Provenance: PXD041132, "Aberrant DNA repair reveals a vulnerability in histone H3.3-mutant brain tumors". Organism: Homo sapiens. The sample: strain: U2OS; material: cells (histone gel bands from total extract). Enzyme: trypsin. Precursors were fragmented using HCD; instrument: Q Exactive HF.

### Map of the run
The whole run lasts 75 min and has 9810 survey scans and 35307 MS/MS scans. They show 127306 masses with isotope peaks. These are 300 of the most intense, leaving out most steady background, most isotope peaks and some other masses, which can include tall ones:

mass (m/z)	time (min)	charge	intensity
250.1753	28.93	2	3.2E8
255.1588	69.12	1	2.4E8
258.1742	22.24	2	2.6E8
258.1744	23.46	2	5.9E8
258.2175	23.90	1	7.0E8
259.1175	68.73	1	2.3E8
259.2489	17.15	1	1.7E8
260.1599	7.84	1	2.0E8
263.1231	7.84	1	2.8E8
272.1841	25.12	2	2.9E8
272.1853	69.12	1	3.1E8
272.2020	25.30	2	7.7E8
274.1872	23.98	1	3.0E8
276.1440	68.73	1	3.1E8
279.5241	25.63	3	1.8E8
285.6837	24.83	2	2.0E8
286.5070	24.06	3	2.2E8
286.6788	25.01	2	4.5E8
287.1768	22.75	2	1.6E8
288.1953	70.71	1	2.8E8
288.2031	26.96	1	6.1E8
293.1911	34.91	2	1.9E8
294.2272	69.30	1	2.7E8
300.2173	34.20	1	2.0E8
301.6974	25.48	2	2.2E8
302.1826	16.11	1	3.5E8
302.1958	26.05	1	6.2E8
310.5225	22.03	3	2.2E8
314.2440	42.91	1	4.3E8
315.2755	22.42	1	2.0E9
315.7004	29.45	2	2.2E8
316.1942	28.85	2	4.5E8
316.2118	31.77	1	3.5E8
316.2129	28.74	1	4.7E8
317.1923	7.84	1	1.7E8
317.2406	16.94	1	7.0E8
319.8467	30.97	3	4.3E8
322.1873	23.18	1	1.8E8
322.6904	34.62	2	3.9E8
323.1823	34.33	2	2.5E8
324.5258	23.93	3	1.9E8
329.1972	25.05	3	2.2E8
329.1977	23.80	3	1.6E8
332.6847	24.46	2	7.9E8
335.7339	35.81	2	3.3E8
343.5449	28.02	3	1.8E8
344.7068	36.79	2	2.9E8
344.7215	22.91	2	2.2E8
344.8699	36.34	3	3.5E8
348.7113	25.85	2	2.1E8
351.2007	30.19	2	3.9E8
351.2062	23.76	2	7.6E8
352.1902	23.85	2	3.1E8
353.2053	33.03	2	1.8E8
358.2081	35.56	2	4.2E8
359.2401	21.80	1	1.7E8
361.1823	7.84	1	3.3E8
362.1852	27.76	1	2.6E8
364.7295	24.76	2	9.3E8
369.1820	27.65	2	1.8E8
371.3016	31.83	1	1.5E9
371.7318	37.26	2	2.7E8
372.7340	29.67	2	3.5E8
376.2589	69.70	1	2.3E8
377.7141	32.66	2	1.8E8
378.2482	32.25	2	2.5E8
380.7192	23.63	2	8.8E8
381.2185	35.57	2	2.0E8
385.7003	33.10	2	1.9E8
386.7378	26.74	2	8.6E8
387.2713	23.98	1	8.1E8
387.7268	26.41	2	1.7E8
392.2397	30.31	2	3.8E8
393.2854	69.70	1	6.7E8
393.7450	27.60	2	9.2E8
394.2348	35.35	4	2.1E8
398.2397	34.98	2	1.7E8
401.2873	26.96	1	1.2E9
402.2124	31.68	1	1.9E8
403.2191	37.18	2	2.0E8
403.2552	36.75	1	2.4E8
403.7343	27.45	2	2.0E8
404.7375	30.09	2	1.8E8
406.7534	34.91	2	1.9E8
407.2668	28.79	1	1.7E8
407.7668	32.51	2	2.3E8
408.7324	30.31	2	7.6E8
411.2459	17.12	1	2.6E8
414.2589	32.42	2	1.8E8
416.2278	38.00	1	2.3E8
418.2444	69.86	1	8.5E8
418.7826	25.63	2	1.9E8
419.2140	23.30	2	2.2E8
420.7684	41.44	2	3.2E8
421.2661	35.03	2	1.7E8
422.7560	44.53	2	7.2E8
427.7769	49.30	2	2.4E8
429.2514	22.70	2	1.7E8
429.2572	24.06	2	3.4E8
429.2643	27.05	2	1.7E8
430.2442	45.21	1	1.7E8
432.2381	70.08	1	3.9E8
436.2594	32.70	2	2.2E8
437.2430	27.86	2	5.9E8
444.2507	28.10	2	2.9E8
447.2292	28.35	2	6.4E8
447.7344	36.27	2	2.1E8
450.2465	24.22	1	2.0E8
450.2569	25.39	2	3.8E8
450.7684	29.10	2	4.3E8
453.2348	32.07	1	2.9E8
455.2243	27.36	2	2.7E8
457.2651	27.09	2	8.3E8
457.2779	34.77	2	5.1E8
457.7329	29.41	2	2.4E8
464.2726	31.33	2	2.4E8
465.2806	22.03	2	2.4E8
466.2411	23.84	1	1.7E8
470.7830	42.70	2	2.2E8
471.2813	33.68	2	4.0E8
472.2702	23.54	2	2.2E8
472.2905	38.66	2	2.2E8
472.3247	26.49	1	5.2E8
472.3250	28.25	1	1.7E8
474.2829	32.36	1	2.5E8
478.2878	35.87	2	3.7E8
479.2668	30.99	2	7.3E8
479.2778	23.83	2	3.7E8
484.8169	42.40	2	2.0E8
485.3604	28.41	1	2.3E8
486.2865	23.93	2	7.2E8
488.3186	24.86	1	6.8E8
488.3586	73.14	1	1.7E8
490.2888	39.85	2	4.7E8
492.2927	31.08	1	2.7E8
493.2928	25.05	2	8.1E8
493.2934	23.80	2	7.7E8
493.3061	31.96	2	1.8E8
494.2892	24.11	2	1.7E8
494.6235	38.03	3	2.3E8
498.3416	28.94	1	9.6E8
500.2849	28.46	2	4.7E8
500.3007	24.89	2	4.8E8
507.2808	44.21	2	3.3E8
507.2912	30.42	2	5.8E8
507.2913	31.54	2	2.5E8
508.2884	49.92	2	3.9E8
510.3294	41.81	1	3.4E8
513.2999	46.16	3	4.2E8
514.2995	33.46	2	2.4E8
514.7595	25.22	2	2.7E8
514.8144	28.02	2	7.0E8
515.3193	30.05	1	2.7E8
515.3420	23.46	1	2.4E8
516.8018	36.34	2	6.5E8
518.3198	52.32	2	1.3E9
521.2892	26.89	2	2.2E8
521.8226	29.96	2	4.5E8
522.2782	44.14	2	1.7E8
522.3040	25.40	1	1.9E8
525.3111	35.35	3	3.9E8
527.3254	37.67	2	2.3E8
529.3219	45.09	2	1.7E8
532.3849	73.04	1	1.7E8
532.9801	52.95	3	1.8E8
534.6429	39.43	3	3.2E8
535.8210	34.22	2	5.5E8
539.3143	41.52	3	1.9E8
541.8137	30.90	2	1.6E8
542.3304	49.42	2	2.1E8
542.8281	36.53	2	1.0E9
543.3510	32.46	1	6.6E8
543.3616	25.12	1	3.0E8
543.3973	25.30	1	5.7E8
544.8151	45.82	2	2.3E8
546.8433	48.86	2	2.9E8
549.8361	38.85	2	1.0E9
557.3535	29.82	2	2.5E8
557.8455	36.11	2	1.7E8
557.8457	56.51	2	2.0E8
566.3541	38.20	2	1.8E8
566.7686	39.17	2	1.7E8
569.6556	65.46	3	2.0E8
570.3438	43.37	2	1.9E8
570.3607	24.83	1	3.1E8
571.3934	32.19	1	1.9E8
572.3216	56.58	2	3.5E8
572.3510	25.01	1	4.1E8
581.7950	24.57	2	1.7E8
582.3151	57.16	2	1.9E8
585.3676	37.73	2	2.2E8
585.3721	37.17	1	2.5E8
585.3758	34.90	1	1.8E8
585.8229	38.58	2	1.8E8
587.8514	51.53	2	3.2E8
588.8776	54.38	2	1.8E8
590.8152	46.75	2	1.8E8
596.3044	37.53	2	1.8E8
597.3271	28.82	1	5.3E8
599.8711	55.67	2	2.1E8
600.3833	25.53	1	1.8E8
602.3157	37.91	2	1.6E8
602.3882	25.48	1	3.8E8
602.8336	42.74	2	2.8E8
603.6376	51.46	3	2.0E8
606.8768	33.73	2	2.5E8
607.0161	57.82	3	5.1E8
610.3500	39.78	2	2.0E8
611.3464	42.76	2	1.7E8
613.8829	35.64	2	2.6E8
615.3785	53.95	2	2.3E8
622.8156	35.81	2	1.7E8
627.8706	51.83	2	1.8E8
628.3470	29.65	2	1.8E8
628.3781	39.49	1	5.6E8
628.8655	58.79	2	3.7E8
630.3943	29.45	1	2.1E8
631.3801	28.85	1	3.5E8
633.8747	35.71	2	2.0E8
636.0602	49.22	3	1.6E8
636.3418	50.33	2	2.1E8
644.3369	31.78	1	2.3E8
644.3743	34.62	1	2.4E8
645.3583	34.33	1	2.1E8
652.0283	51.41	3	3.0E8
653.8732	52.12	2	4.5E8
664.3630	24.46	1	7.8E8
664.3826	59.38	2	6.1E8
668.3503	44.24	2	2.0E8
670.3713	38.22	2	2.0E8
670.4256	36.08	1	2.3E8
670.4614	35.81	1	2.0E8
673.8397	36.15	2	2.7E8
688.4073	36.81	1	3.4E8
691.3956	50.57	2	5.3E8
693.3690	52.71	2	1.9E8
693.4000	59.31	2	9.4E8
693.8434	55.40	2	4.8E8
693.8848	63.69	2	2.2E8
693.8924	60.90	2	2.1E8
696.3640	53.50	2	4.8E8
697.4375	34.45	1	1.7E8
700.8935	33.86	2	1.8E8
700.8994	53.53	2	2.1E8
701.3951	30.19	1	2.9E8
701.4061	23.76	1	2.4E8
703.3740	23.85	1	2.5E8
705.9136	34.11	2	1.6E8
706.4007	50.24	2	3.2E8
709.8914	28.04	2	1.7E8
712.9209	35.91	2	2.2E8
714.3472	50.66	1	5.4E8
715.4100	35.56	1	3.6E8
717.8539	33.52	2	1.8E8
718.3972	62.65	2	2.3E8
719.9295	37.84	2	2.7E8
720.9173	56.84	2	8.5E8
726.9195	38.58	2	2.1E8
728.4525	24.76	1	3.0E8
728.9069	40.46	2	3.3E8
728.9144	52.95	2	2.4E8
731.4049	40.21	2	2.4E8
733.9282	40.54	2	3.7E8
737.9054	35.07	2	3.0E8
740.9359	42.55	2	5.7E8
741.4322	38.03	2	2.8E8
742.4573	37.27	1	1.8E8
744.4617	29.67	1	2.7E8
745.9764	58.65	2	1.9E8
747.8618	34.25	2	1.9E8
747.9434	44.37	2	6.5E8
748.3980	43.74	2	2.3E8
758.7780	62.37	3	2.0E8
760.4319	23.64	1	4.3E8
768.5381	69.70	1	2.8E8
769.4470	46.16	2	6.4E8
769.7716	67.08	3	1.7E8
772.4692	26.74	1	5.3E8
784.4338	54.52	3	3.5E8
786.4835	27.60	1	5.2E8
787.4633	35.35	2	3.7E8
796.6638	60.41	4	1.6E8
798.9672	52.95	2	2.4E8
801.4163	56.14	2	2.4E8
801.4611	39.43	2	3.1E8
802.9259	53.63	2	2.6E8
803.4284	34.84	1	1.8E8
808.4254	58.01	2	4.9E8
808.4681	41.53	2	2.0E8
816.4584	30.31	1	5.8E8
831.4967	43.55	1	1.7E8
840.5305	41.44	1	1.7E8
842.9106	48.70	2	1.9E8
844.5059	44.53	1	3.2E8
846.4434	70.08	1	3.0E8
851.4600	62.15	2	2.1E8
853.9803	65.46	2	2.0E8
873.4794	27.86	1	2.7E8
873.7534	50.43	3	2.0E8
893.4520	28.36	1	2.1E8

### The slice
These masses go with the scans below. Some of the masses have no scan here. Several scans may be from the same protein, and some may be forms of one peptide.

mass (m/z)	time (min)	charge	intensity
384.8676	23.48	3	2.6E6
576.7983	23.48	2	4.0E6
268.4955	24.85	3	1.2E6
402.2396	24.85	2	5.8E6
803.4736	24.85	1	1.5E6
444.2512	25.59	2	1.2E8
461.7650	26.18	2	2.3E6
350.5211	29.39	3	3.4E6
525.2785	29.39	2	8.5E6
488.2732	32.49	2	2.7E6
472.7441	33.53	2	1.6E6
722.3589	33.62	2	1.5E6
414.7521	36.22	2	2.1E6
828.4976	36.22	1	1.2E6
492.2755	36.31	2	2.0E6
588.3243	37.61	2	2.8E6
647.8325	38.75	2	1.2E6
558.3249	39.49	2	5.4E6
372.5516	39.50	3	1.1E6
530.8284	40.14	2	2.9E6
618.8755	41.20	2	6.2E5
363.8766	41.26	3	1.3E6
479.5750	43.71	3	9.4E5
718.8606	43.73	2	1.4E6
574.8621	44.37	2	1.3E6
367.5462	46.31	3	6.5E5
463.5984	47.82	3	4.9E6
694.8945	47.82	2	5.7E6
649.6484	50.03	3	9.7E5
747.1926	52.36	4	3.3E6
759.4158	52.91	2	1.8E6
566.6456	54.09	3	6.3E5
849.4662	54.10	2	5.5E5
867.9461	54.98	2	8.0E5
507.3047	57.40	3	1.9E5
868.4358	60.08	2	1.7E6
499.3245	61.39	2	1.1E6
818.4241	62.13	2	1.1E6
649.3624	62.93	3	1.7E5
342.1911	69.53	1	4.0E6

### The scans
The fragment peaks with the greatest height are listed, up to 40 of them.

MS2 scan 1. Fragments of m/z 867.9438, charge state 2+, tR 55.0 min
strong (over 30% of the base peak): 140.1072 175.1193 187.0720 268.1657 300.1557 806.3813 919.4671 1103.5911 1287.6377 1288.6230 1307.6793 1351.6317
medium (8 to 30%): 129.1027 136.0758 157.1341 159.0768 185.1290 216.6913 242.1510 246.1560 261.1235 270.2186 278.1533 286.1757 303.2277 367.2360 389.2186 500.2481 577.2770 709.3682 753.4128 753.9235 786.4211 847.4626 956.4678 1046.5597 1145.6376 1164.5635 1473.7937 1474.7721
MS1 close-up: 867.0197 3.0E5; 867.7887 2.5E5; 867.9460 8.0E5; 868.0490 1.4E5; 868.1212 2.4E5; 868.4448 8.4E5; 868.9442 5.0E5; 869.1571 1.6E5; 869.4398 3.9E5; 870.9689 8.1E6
Ion assignments: 129.10 y1-H2O; 159.08 a2; 187.07 b2; 261.12 y2-NH3; 278.15 y2; 300.16 b3; 389.22 internal-GFK[Propionyl]; 577.28 y5; 709.37 y12-H2O^2; 806.38 y7; 919.47 y8; 1103.59 y9; 1307.68 y11
Ranked matches:
#1 DALQGFK[Propionyl]ITQNNAMK 90%
Source protein: U1 small nuclear ribonucleoprotein A (SNRPA, P09012)

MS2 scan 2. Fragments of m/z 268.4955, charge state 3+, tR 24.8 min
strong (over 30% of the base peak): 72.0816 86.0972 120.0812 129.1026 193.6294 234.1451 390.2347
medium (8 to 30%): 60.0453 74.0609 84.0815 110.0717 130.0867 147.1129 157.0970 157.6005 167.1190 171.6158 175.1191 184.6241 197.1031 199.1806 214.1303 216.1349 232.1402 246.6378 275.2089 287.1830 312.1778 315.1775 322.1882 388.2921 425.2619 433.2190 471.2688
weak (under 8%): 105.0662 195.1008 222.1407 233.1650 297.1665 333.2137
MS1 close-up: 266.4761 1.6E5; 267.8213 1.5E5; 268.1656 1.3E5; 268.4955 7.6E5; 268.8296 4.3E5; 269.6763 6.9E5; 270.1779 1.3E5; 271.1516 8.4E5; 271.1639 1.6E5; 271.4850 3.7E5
Ion assignments: 60.05 imm. S; 72.08 imm. V; 74.06 y1^2; 84.08 imm. K-NH3; 129.10 y1-H2O; 130.09 y1-NH3; 147.11 y1; 157.10 internal-VG; 197.10 b2-NH3; 214.13 b2; 216.13 y2-H2O; 234.15 y2; 287.18 a3; 297.17 b3-H2O; 315.18 b3; 333.21 y3; 390.23 y4; 471.27 b5
Ranked matches:
#1 GRTVGVSK 99%
Source protein: Small ribosomal subunit protein uS13 (RPS18, P62269)

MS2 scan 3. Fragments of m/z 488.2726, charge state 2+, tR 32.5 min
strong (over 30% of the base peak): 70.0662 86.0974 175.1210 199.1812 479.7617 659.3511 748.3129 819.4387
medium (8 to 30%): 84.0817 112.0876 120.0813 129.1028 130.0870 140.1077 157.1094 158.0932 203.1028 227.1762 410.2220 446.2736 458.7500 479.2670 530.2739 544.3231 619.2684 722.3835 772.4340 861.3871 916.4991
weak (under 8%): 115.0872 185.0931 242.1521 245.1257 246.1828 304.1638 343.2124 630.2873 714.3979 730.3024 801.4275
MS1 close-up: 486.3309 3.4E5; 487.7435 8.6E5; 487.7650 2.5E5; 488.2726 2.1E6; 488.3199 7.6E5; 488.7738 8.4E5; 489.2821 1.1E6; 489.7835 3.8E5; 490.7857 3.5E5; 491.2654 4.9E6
Ion assignments: 70.07 imm. P; 112.09 imm. R-NH3; 120.08 imm. F; 157.11 y1-H2O; 158.09 y1-NH3; 175.12 y1; 245.13 y2-NH3; 410.22 y6^2; 446.27 y3; 479.27 p-H2O^2; 479.76 p-NH3^2; 530.27 b4; 714.40 b5; 722.38 y5; 801.43 b6; 819.44 y6
Ranked matches:
#1 RPFEK[Propionyl]SR 90%
Source protein: Small ribosomal subunit protein uS4 (RPS9, P46781)

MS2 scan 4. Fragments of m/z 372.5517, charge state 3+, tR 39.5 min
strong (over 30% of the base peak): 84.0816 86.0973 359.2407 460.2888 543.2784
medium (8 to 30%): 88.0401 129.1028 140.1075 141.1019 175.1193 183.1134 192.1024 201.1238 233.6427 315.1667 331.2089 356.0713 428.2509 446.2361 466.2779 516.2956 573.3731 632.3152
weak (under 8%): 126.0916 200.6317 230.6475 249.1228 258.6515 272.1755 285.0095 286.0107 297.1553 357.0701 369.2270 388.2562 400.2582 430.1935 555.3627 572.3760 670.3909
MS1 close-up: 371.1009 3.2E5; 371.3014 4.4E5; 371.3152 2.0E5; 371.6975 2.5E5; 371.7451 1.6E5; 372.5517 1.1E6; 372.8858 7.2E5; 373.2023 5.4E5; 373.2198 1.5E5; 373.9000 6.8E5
Ion assignments: 84.08 imm. K-NH3; 86.10 imm. L/I; 88.04 imm. D; 175.12 y1; 183.11 b2-NH3; 230.65 y3^2; 297.16 b3-H2O; 315.17 b3; 359.24 y2; 400.26 a4; 428.25 b4; 460.29 y3; 543.28 b5; 555.36 y4-H2O; 573.37 y4; 670.39 y5-H2O
Ranked matches:
#1 KADIDLTK[Propionyl]R 90%
Source protein: Small ribosomal subunit protein uS13 (RPS18, P62269)

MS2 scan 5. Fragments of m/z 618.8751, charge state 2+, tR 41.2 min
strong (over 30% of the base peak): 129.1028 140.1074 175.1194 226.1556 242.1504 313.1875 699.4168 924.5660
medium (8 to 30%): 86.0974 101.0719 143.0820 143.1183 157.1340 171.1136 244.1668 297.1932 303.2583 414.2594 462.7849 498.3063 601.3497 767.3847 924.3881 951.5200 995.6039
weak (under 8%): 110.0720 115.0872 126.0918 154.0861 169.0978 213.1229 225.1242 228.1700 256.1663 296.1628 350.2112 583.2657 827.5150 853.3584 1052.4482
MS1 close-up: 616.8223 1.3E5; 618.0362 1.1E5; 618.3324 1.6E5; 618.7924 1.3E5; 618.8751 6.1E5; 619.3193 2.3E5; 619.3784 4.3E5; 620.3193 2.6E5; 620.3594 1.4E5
Ion assignments: 86.10 imm. L/I; 143.12 internal-GL-CO; 169.10 internal-AP; 171.11 internal-GL; 175.12 y1; 225.12 b2-NH3; 226.16 internal-PK; 228.17 internal-K[Propionyl]A-CO; 242.15 b2; 256.17 internal-K[Propionyl]A; 296.16 b3-NH3; 297.19 internal-APK; 313.19 b3; 350.21 y7^2; 414.26 y8^2; 462.78 y9^2; 498.31 y10^2; 699.42 y7; 827.52 y8; 924.57 y9; 995.60 y10
Ranked matches:
#1 GK[Propionyl]APKPGGLSLR 40%
#2 something unlisted 60%
Source protein: Carbohydrate sulfotransferase 14 (CHST14, Q8NCH0), if the peptide is right

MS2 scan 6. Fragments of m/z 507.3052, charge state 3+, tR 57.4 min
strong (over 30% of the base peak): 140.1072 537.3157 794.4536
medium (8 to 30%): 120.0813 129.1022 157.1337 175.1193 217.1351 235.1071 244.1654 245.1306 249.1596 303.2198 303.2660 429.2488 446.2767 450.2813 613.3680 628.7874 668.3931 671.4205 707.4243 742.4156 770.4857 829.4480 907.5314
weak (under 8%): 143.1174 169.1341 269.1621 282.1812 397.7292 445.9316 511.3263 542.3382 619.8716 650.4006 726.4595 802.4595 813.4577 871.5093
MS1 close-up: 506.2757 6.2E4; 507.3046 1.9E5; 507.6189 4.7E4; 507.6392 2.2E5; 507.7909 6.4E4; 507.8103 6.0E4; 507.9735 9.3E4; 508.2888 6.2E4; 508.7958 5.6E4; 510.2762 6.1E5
Ion assignments: 120.08 imm. F; 157.13 a1; 175.12 y1; 217.14 y3-NH3^2; 235.11 internal-SF; 245.13 internal-PF; 269.16 y4^2; 282.18 b2; 303.22 y2; 397.73 y7^2; 429.25 b3; 445.93 y11^3; 450.28 y3; 537.32 y4; 542.34 internal-PFK[Propionyl]L; 613.37 b4; 619.87 y10^2; 650.40 y5; 668.39 y11^2; 707.42 y6; 726.46 b5; 794.45 y7; 907.53 y8
Ranked matches:
#1 K[Propionyl]PFK[Propionyl]LSGLSFKR 55%
#2 [Propionyl]-KPFK[Propionyl]LSGLSFKR 35%
Source protein: MARCKS-related protein (MARCKSL1, P49006)

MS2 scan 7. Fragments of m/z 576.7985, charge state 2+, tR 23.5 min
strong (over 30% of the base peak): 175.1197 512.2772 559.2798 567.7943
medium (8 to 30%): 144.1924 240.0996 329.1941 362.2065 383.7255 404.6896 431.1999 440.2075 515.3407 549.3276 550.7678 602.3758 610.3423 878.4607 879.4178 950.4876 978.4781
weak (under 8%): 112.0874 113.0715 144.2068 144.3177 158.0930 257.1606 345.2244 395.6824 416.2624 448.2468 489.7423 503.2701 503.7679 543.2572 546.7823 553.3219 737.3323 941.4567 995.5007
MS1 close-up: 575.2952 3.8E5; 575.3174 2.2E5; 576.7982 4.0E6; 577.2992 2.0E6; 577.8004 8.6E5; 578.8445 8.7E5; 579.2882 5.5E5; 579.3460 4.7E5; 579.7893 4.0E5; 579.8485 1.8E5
Ion assignments: 112.09 imm. R-NH3; 158.09 y1-NH3; 175.12 y1; 240.10 b2-H2O; 257.16 y2-NH3; 345.22 y3; 383.73 y7^2; 395.68 b7-H2O^2; 404.69 b7^2; 416.26 y4; 431.20 b8-H2O^2; 440.21 b8^2; 448.25 y8^2; 489.74 b9^2; 503.27 y9-H2O^2; 503.77 y9-NH3^2; 512.28 y9^2; 543.26 b4; 553.32 y5; 567.79 p-H2O^2; 610.34 y6; 737.33 b6; 878.46 y8-NH3; 950.49 a9; 978.48 b9
Ranked matches:
#1 EQERGHAAVR 99%
Source protein: Large ribosomal subunit protein mL63 (MRPL57, Q9BQC6)

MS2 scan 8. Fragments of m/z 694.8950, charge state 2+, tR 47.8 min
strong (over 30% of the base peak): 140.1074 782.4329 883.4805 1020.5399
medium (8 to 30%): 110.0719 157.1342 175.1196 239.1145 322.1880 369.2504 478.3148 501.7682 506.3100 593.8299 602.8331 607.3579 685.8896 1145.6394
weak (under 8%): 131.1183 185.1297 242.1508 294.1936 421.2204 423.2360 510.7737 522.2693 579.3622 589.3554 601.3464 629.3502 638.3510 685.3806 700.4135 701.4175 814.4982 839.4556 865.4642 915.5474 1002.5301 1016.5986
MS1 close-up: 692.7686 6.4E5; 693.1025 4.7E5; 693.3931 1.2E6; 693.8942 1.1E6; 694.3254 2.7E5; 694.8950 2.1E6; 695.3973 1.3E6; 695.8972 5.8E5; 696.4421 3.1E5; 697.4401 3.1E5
Ion assignments: 110.07 imm. H; 157.13 a2; 175.12 y1; 185.13 b2; 239.11 internal-HT; 294.19 internal-K[Propionyl]H-CO; 322.19 internal-K[Propionyl]H; 369.25 b3; 423.24 internal-K[Propionyl]HT; 478.31 a4; 501.77 y9-H2O^2; 506.31 b4; 510.77 y9^2; 579.36 a5; 593.83 y10-H2O^2; 602.83 y10^2; 607.36 b5; 629.35 y11-H2O^2; 638.35 y11^2; 685.38 y6; 685.89 p-H2O^2; 782.43 y7; 865.46 y8-H2O; 883.48 y8; 1002.53 y9-H2O; 1020.54 y9
Ranked matches:
#1 LAK[Propionyl]HTPGGPWIR 90%
Source protein: Mannose-1-phosphate guanylyltransferase regulatory subunit alpha (GMPPA, Q96IJ6)

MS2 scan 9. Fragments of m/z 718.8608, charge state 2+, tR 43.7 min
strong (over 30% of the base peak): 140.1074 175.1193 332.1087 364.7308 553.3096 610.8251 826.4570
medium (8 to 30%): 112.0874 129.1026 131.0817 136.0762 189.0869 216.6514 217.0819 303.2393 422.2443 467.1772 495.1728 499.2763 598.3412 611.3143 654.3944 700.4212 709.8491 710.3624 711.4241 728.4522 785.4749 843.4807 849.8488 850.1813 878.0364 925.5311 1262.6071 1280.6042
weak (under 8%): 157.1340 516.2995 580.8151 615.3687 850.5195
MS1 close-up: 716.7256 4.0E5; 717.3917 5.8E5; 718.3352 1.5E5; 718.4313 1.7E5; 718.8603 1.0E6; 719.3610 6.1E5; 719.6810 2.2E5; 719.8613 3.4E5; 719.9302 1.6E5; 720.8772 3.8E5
Ion assignments: 112.09 imm. R-NH3; 136.08 imm. Y; 175.12 y1; 189.09 a2; 217.08 b2; 332.11 b3; 364.73 y6^2; 422.24 y7^2; 467.18 a4; 495.17 b4; 499.28 y4-NH3; 516.30 y4; 553.31 y9^2; 598.34 y5-NH3; 610.83 y10^2; 615.37 y5; 709.85 p-H2O^2; 711.42 y6-NH3; 728.45 y6; 826.46 y7-NH3; 843.48 y7; 925.53 y8-NH3; 1262.61 b11
Ranked matches:
#1 SEDYVDIVQGRR 99%
Source protein: Procollagen-lysine,2-oxoglutarate 5-dioxygenase 1 (PLOD1, Q02809)

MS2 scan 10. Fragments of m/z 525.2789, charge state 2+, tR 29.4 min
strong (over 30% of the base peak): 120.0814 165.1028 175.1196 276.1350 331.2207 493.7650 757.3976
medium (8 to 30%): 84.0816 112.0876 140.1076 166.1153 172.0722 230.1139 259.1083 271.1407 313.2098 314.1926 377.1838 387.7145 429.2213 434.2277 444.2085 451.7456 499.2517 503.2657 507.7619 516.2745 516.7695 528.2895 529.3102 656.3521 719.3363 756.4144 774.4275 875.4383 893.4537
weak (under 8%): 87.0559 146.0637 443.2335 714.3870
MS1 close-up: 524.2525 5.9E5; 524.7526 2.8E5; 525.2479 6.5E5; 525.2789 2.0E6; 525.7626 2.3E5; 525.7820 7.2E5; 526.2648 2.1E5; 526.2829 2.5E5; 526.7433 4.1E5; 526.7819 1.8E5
Ion assignments: 112.09 imm. R-NH3; 120.08 imm. F; 175.12 y1; 230.11 internal-QT; 259.11 b2-NH3; 276.14 b2; 313.21 y2-H2O; 314.19 y2-NH3; 331.22 y2; 377.18 b3; 387.71 y6^2; 429.22 y3-NH3; 443.23 y7-NH3^2; 444.21 internal-TQVD; 451.75 y7^2; 516.27 p-H2O^2; 516.77 p-NH3^2; 528.29 y4-NH3; 656.35 y5-NH3; 719.34 b6; 756.41 y6-H2O; 757.40 y6-NH3; 774.43 y6; 875.44 b7
Ranked matches:
#1 FQTQVDRR 99%
Source protein: Secernin-2 (SCRN2, Q96FV2)

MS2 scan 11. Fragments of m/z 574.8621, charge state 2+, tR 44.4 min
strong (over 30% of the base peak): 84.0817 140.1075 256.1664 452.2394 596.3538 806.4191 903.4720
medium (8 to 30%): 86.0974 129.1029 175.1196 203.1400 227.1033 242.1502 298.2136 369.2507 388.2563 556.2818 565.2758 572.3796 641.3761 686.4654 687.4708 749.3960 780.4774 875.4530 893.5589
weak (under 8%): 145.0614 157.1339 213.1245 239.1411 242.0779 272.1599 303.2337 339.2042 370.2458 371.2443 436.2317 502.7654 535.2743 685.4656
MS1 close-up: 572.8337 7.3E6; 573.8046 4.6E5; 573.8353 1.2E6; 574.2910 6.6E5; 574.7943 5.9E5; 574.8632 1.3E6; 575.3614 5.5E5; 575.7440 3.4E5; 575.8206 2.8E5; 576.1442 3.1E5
Ion assignments: 86.10 imm. L/I; 175.12 y1; 239.14 b2-NH3; 256.17 b2; 339.20 internal-K[Propionyl]PG; 369.25 b3; 371.24 y3; 596.35 y6; 780.48 y7; 893.56 y8
Ranked matches:
#1 AK[Propionyl]LK[Propionyl]PGAPVR 90%
Source protein: Filamin-C (FLNC, Q14315)

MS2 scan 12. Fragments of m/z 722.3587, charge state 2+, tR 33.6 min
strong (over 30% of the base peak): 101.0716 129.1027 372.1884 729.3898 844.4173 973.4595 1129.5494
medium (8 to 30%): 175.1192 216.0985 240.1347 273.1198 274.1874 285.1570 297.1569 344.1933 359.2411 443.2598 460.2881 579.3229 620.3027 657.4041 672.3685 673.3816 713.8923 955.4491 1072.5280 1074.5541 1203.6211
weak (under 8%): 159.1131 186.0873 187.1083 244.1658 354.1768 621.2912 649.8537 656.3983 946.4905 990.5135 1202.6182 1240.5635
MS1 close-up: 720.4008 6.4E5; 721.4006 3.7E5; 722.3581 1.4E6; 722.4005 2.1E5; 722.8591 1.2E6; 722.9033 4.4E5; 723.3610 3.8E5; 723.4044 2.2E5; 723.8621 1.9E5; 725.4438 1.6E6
Ion assignments: 101.07 imm. Q; 159.11 a2; 175.12 y1; 186.09 internal-QG; 187.11 b2; 216.10 internal-SQ; 273.12 internal-SQG; 285.16 internal-QGV; 297.16 b3-H2O; 344.19 a4; 354.18 b4-H2O; 359.24 y2; 372.19 b4; 443.26 y3-NH3; 460.29 y3; 620.30 y11-H2O^2; 672.37 y5; 729.39 y6; 844.42 y7; 955.45 y8-H2O; 973.46 y8; 1072.53 y9; 1129.55 y10
Ranked matches:
#1 VSQGVEDGPDTK[Propionyl]R 90%
Source protein: SUMO-activating enzyme subunit 1 (SAE1, Q9UBE0)

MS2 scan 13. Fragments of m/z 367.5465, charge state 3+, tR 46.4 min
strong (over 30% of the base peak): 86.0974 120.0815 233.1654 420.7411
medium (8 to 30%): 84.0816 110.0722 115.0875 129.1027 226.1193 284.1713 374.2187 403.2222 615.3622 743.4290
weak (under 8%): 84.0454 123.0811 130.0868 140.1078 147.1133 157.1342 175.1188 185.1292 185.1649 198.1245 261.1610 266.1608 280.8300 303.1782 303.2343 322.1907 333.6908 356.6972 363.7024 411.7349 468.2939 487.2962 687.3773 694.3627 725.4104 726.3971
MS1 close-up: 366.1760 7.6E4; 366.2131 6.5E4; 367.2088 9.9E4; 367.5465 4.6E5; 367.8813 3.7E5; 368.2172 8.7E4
Ion assignments: 84.05 imm. Q-NH3; 84.08 imm. K-NH3; 86.10 imm. L/I; 110.07 imm. H; 120.08 imm. F; 129.10 y1-H2O; 130.09 y1-NH3; 147.11 y1; 198.12 internal-PQ-CO; 226.12 internal-PQ; 233.17 a2; 261.16 b2; 266.16 y2-H2O; 280.83 y6^3; 284.17 y2; 322.19 internal-K[Propionyl]H; 363.70 y5-NH3^2; 420.74 y6^2; 468.29 y3; 615.36 y4; 726.40 y5-NH3; 743.43 y5
Ranked matches:
#1 FLPQFK[Propionyl]HK 90%
Source protein: KRR1 small subunit processome component homolog (KRR1, Q13601)

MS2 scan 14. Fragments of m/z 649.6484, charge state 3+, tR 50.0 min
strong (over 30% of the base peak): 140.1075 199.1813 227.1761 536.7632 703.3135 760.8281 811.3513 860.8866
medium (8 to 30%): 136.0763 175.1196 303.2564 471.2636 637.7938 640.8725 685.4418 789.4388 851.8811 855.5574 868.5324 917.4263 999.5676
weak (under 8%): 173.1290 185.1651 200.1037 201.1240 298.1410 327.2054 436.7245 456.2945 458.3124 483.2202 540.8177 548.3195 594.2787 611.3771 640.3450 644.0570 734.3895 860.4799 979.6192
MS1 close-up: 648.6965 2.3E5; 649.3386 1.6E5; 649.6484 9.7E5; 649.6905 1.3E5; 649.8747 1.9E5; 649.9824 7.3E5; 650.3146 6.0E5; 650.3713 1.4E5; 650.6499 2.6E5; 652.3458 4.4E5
Ion assignments: 136.08 imm. Y; 173.13 internal-VT-CO; 175.12 y1; 199.18 a2; 201.12 internal-VT; 227.18 b2; 436.72 y6^2; 536.76 y8^2; 594.28 y9^2; 637.79 y10^2; 703.31 y11^2; 760.83 y12^2; 811.35 y13^2; 851.88 y14-H2O^2; 860.89 y14^2; 917.43 y15^2
Ranked matches:
#1 LLVTDMSDAEQYRSYR 99%
Source protein: Histone acetyltransferase type B catalytic subunit (HAT1, O14929)

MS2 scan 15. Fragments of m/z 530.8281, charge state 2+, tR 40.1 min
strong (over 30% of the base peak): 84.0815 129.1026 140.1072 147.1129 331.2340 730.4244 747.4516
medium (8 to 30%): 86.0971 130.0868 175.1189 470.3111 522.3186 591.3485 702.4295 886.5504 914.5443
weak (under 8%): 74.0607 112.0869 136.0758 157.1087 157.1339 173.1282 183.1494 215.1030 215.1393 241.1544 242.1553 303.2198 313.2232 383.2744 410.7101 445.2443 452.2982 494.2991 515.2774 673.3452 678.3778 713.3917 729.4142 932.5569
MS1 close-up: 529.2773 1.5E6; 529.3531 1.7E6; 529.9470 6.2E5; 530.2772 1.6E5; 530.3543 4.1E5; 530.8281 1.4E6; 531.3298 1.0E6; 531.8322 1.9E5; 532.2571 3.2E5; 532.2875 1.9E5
Ion assignments: 84.08 imm. K-NH3; 86.10 imm. L/I; 112.09 imm. R-NH3; 129.10 y1-H2O; 130.09 y1-NH3; 136.08 imm. Y; 147.11 y1; 313.22 y2-H2O; 331.23 y2; 383.27 b3; 445.24 internal-PYK[Propionyl]; 452.30 b4-H2O; 470.31 b4; 494.30 y3; 522.32 p-NH3^2; 591.35 y4; 678.38 y5; 702.43 a6; 713.39 b6-NH3; 730.42 b6; 886.55 y7-H2O; 914.54 b7
Ranked matches:
#1 RLISPYK[Propionyl]K 90%
Source protein: Histone acetyltransferase type B catalytic subunit (HAT1, O14929)

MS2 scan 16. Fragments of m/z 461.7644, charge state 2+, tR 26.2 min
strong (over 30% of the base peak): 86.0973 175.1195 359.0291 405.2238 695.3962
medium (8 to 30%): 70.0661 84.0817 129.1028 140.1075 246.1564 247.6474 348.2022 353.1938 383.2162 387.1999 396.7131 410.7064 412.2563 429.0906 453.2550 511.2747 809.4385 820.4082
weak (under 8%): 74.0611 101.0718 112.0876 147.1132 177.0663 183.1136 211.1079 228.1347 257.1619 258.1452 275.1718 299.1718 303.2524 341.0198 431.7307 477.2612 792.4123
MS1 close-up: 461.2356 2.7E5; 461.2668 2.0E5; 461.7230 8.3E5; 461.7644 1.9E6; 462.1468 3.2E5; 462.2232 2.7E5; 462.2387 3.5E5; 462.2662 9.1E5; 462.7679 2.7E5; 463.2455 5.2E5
Ion assignments: 86.10 imm. L/I; 101.07 imm. Q; 112.09 imm. R-NH3; 175.12 y1; 211.11 b2-NH3; 228.13 b2; 246.16 y2; 299.17 internal-NK[Propionyl]; 348.20 y5^2; 383.22 y3; 396.71 y6-NH3^2; 405.22 y6^2; 412.26 b3; 453.26 p-NH3^2; 511.27 y4; 695.40 y5; 792.41 y6-NH3; 809.44 y6
Ranked matches:
#1 INK[Propionyl]QHAR 90%
Source protein: Histone acetyltransferase type B catalytic subunit (HAT1, O14929)

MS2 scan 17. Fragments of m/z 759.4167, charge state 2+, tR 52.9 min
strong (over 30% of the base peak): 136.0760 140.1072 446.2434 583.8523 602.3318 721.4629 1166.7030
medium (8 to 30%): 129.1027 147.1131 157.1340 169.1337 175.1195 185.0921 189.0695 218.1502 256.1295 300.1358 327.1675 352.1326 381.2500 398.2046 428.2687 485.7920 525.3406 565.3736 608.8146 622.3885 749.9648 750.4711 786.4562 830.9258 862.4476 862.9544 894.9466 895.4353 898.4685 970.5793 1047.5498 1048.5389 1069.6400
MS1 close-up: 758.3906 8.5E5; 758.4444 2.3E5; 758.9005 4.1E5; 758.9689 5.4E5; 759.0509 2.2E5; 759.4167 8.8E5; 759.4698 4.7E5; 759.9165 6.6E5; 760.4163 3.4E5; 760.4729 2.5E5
Ion assignments: 129.10 y1-H2O; 136.08 imm. Y; 147.11 y1; 189.07 b2; 218.15 y2; 300.14 internal-PMA; 352.13 b3; 381.25 internal-PVK[Propionyl]; 446.24 y4; 485.79 y8^2; 525.34 internal-VK[Propionyl]K[Propionyl]G; 565.37 internal-PVK[Propionyl]K[Propionyl]; 583.85 y10^2; 602.33 y6; 622.39 internal-PVK[Propionyl]K[Propionyl]G; 721.46 internal-PVK[Propionyl]K[Propionyl]GV; 786.46 y7; 970.58 y8; 1069.64 y9; 1166.70 y10
Ranked matches:
#1 MGYPVK[Propionyl]K[Propionyl]GVPMAK 90%
Source protein: Small ribosomal subunit protein mS35 (MRPS35, P82673)

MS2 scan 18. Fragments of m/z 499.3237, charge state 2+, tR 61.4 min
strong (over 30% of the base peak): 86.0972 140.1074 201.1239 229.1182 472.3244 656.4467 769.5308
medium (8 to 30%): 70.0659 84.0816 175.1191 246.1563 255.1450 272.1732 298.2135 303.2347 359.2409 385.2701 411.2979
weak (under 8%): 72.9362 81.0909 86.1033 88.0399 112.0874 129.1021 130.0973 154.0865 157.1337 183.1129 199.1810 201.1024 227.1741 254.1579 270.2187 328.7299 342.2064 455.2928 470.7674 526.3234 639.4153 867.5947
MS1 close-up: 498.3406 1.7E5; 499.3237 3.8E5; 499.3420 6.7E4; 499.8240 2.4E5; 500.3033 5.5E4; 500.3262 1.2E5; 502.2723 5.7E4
Ion assignments: 86.10 imm. L/I; 88.04 a1; 112.09 imm. R-NH3; 175.12 y1; 199.18 internal-LI-CO; 201.12 a2; 227.17 internal-LI; 229.12 b2; 246.16 y2; 270.22 internal-IK[Propionyl]-CO; 298.21 internal-IK[Propionyl]; 328.73 y5^2; 342.21 b3; 359.24 y3; 385.27 y6^2; 411.30 internal-LIK[Propionyl]; 455.29 y4-NH3; 472.32 y4; 526.32 b4; 639.42 b5; 656.45 y5; 769.53 y6
Ranked matches:
#1 DLIK[Propionyl]LLAR 90%
Source protein: KRR1 small subunit processome component homolog (KRR1, Q13601)

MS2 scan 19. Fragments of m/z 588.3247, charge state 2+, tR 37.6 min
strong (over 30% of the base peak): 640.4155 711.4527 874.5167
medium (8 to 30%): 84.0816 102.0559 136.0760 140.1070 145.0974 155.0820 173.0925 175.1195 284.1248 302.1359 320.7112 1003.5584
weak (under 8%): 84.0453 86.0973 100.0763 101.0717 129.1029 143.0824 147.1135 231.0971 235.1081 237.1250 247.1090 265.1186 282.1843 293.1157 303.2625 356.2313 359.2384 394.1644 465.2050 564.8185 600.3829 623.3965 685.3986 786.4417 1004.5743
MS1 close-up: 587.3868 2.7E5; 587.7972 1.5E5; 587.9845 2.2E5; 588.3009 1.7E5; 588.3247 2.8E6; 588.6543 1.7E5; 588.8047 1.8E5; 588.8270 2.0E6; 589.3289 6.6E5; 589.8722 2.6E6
Ion assignments: 84.05 imm. E-H2O; 102.06 imm. E; 136.08 imm. Y; 145.10 a2; 155.08 b2-H2O; 173.09 b2; 175.12 y1; 231.10 internal-TE; 235.11 internal-YA; 265.12 internal-EY-CO; 282.18 internal-PK[Propionyl]; 284.12 b3-H2O; 293.12 internal-EY; 302.14 b3; 320.71 y4^2; 356.23 y5^2; 359.24 y2; 394.16 internal-TEY; 640.42 y4; 711.45 y5; 874.52 y6; 1003.56 y7
Ranked matches:
#1 ATEYAPK[Propionyl]K[Propionyl]R 90%
Source protein: Small ribosomal subunit protein mS31 (MRPS31, Q92665)

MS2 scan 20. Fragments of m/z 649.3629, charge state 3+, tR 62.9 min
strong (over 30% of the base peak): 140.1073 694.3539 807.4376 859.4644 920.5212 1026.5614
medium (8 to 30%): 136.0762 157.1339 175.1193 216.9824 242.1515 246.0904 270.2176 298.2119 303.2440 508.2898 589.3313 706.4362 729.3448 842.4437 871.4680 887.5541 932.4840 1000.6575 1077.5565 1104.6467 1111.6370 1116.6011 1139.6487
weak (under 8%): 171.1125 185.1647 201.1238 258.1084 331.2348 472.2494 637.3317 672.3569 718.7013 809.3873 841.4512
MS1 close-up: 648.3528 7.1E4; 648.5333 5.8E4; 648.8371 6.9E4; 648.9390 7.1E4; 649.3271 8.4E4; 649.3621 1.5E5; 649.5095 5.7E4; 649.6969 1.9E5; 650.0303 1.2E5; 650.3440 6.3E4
Ion assignments: 136.08 imm. Y; 171.11 internal-IG; 175.12 y1; 258.11 internal-QE; 270.22 internal-LK[Propionyl]-CO; 298.21 internal-LK[Propionyl]; 472.25 b4; 508.29 y4; 637.33 y5; 694.35 y6; 807.44 y7; 842.44 b7; 920.52 y8; 1026.56 b8; 1104.65 y9; 1139.65 b9
Ranked matches:
#1 SRLDQELK[Propionyl]LIGEYGLR 90%
Source protein: Small ribosomal subunit protein uS4 (RPS9, P46781)

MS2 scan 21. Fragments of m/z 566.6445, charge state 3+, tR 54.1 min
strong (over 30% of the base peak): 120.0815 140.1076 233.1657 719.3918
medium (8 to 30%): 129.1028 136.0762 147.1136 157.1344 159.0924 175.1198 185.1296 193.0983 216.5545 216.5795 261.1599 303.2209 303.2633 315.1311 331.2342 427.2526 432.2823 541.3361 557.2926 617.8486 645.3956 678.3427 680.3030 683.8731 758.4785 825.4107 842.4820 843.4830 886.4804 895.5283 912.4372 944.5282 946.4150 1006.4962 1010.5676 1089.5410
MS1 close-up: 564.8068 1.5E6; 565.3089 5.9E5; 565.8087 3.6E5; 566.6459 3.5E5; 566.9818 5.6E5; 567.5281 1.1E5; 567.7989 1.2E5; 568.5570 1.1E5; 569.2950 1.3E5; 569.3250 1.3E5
Ion assignments: 120.08 imm. F; 129.10 y1-H2O; 147.11 y1; 157.13 internal-IA-CO; 185.13 internal-IA; 233.17 a2; 261.16 b2; 315.13 internal-ADQ; 331.23 y2; 432.28 y3; 617.85 y10-NH3^2; 645.40 y5; 683.87 y11^2; 719.39 y12^2; 758.48 y6; 895.53 y7; 1010.57 y8
Ranked matches:
#1 FIADQLDHLNVTK[Propionyl]K 90%
Source protein: Large ribosomal subunit protein mL63 (MRPL57, Q9BQC6)

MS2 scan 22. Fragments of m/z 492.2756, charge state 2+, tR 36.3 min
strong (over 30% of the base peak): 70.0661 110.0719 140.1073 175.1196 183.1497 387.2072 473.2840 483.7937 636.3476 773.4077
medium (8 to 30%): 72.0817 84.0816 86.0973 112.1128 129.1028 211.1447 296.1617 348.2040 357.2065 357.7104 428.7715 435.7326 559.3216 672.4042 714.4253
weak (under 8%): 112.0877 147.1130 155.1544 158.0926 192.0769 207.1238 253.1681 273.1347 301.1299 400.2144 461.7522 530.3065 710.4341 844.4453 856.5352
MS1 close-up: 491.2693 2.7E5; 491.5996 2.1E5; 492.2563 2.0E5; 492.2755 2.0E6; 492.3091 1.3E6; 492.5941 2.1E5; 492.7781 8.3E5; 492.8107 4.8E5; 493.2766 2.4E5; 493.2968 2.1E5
Ion assignments: 70.07 imm. P; 86.10 imm. L/I; 110.07 imm. H; 112.09 imm. R-NH3; 158.09 y1-NH3; 175.12 y1; 183.15 a2; 211.14 b2; 273.13 internal-HY-CO; 301.13 internal-HY; 348.20 b3; 387.21 y5^2; 435.73 y6^2; 473.28 y3; 636.35 y4; 773.41 y5
Ranked matches:
#1 LPHYNK[Propionyl]R 90%
Source protein: Histone H2B type F-S (H2BC12L, P57053)

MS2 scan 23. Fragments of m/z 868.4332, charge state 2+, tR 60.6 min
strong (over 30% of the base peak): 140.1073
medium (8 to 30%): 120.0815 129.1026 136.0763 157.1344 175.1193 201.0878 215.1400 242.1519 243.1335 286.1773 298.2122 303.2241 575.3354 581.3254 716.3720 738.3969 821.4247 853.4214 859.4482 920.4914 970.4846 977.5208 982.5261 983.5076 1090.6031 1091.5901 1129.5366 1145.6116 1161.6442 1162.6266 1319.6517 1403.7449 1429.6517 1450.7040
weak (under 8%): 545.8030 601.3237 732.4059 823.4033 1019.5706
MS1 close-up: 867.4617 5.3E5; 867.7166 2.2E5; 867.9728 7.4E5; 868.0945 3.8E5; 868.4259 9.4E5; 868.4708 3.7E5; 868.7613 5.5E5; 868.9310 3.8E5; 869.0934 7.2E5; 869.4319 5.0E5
Ion assignments: 175.12 y1; 286.18 b2; 732.41 y5; 1319.65 y10; 1450.70 y11
Ranked matches:
#1 TK[Propionyl]MTDEEIMEK[Propionyl]LR 35%
#2 something unlisted 65%
Source protein: Serine/threonine-protein kinase PAK 2 (PAK2, Q13177), if the peptide is right

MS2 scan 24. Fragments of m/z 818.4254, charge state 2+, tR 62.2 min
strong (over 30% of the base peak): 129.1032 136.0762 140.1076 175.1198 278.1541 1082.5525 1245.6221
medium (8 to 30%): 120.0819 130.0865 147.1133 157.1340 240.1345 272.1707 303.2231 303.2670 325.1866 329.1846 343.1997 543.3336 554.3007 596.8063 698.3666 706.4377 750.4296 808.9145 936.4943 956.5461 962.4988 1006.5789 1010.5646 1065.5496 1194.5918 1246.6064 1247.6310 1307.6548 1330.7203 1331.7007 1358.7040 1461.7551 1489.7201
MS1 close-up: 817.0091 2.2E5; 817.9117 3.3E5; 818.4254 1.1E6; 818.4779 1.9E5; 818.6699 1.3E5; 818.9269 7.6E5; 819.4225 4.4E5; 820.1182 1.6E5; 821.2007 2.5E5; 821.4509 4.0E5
Ion assignments: 120.08 imm. F; 175.12 y1; 240.13 b3-H2O; 329.18 b4; 343.20 internal-SAAL; 750.43 y5; 936.49 y7; 1065.55 y8; 1194.59 y9; 1307.65 y10; 1461.76 b13
Ranked matches:
#1 VSAALEEADK[Propionyl]MFLR 30%
#2 something unlisted 70%
Source protein: EP300-interacting inhibitor of differentiation 1 (EID1, Q9Y6B2), if the peptide is right

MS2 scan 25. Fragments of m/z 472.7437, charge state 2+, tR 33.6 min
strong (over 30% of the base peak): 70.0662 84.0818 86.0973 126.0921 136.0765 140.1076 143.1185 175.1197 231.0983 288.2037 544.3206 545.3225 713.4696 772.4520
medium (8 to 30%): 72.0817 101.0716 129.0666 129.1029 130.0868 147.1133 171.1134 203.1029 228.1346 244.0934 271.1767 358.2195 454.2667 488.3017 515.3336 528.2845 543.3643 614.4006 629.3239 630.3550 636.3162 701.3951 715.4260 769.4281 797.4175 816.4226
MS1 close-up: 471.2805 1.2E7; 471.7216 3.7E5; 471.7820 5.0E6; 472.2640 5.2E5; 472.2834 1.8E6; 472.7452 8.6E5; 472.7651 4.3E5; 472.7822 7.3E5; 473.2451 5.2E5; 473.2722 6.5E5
Ion assignments: 72.08 imm. V; 86.10 imm. L/I; 101.07 a2; 129.07 b2; 175.12 y1; 244.09 b3; 515.33 y4; 630.36 y5; 701.40 y6; 816.42 y7
Ranked matches:
#1 AGDADLQVR 99%
Source protein: Carbohydrate sulfotransferase 14 (CHST14, Q8NCH0)

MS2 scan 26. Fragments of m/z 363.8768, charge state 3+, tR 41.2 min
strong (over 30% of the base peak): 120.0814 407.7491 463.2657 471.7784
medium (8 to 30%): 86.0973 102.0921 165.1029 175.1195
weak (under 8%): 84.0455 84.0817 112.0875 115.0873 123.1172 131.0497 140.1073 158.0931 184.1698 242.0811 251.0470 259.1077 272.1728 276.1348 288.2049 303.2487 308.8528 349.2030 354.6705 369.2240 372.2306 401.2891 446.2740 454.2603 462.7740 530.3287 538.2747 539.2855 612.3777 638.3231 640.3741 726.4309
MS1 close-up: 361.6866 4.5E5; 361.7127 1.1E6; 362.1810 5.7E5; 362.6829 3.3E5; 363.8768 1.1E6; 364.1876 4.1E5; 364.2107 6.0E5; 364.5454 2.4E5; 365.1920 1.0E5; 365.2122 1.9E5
Ion assignments: 84.05 imm. E-H2O; 86.10 imm. L/I; 112.09 imm. R-NH3; 120.08 imm. F; 158.09 y1-NH3; 175.12 y1; 259.11 b2-NH3; 276.13 b2; 288.20 y2; 372.23 y6^2; 401.29 y3; 407.75 y7^2; 462.77 y8-H2O^2; 463.27 y8-NH3^2; 471.78 y8^2; 530.33 y4; 726.43 y6-NH3
Ranked matches:
#1 FQAGRELLR 99%
Source protein: Secernin-2 (SCRN2, Q96FV2)

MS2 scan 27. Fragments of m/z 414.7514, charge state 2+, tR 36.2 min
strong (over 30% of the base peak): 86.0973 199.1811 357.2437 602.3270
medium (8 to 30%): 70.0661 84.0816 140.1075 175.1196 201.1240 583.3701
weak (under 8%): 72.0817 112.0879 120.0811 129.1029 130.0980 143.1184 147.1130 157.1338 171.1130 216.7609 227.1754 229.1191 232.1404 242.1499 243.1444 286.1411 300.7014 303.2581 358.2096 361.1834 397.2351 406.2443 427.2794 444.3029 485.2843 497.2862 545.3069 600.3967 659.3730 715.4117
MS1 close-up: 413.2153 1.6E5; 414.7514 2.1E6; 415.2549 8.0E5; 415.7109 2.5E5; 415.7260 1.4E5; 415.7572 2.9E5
Ion assignments: 86.10 imm. L/I; 112.09 imm. R-NH3; 143.12 internal-IG-CO; 171.11 internal-IG; 175.12 y1; 199.18 a2; 227.18 b2; 232.14 y2; 242.15 internal-GK[Propionyl]; 358.21 y6^2; 361.18 y3; 545.31 y4; 602.33 y5; 715.41 y6
Ranked matches:
#1 LIGK[Propionyl]EGR 90%
Source protein: Insulin-like growth factor 2 mRNA-binding protein 2 (IGF2BP2, Q9Y6M1) (or a close relative)

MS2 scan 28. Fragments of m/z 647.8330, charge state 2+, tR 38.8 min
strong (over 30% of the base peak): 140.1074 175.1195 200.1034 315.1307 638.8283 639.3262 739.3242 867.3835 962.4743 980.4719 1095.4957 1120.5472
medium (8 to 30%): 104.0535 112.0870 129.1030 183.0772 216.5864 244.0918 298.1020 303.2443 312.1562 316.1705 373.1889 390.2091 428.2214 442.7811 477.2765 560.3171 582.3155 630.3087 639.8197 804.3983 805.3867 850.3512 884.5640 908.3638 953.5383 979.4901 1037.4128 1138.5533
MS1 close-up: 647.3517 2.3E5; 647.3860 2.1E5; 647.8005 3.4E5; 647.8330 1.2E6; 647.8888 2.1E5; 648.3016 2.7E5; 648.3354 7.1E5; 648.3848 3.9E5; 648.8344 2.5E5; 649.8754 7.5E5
Ion assignments: 104.05 imm. M; 112.09 imm. R-NH3; 175.12 y1; 316.17 b2; 373.19 b3; 582.32 y9^2; 638.83 p-H2O^2; 639.33 p-NH3^2; 804.40 y6-NH3; 962.47 y8-NH3; 979.49 y8; 1120.55 b9
Ranked matches:
#1 MK[Propionyl]GTFVERDR 40%
#2 something unlisted 60%
Source protein: U1 small nuclear ribonucleoprotein A (SNRPA, P09012), if the peptide is right

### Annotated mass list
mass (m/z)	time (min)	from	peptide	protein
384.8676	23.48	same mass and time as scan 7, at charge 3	EQERGHAAVR	MRPL57
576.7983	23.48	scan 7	EQERGHAAVR	MRPL57
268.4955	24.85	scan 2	GRTVGVSK	RPS18
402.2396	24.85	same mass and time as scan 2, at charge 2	GRTVGVSK	RPS18
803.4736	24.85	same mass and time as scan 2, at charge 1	GRTVGVSK	RPS18
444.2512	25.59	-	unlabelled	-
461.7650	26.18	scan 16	INK[Propionyl]QHAR	HAT1
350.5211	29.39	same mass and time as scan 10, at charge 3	FQTQVDRR	SCRN2
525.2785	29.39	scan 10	FQTQVDRR	SCRN2
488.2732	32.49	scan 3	RPFEK[Propionyl]SR	RPS9
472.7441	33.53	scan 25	AGDADLQVR	CHST14
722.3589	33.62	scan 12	VSQGVEDGPDTK[Propionyl]R	SAE1
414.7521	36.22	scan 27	LIGK[Propionyl]EGR	IGF2BP2 (or a close relative)
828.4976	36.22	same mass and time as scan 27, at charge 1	LIGK[Propionyl]EGR	IGF2BP2 (or a close relative)
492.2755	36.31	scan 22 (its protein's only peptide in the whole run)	LPHYNK[Propionyl]R	H2BC12L (rests on one peptide)
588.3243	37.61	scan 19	ATEYAPK[Propionyl]K[Propionyl]R	MRPS31
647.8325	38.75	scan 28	MK[Propionyl]GTFVERDR (only a guess)	SNRPA, if the peptide is right
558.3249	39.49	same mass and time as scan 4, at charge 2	KADIDLTK[Propionyl]R	RPS18
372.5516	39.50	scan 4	KADIDLTK[Propionyl]R	RPS18
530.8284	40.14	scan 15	RLISPYK[Propionyl]K	HAT1
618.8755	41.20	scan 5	GK[Propionyl]APKPGGLSLR (only a guess)	CHST14, if the peptide is right
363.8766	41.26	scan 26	FQAGRELLR	SCRN2
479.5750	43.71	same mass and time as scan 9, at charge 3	SEDYVDIVQGRR	PLOD1
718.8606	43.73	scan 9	SEDYVDIVQGRR	PLOD1
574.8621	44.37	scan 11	AK[Propionyl]LK[Propionyl]PGAPVR	FLNC
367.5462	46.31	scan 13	FLPQFK[Propionyl]HK	KRR1
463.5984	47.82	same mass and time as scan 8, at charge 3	LAK[Propionyl]HTPGGPWIR	GMPPA
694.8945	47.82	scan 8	LAK[Propionyl]HTPGGPWIR	GMPPA
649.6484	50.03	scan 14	LLVTDMSDAEQYRSYR	HAT1
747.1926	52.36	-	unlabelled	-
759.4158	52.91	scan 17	MGYPVK[Propionyl]K[Propionyl]GVPMAK	MRPS35
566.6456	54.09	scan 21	FIADQLDHLNVTK[Propionyl]K	MRPL57
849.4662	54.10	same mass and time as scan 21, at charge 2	FIADQLDHLNVTK[Propionyl]K	MRPL57
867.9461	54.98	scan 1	DALQGFK[Propionyl]ITQNNAMK	SNRPA
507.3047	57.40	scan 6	K[Propionyl]PFK[Propionyl]LSGLSFKR (site uncertain)	MARCKSL1
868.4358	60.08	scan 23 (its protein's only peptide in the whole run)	TK[Propionyl]MTDEEIMEK[Propionyl]LR (only a guess)	PAK2, if the peptide is right (rests on one peptide)
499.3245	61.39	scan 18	DLIK[Propionyl]LLAR	KRR1
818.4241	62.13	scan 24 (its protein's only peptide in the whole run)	VSAALEEADK[Propionyl]MFLR (only a guess)	EID1, if the peptide is right (rests on one peptide)
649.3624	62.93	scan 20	SRLDQELK[Propionyl]LIGEYGLR	RPS9
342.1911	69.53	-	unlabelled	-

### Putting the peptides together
- Scans 2 and 4: 2 peptides of Small ribosomal subunit protein uS13 (RPS18, P62269). These scans cover residues 47-55 and 143-150 of its 152 residues.
- Scans 3 and 20: 2 peptides of Small ribosomal subunit protein uS4 (RPS9, P46781). These scans cover residues 18-38 of its 194 residues.
- Scans 7 and 21: 2 peptides of Large ribosomal subunit protein mL63 (MRPL57, Q9BQC6). These scans cover residues 57-66 and 87-100 of its 102 residues.
- Scans 10 and 26: 2 peptides of Secernin-2 (SCRN2, Q96FV2). These scans cover residues 246-254 and 348-355 of its 425 residues.
- Scans 13 and 18: 2 peptides of KRR1 small subunit processome component homolog (KRR1, Q13601). These scans cover residues 118-125 and 242-249 of its 381 residues.
- Scans 14, 15 and 16: 3 peptides of Histone acetyltransferase type B catalytic subunit (HAT1, O14929). These scans cover residues 323-329, 337-352 and 358-365 of its 419 residues.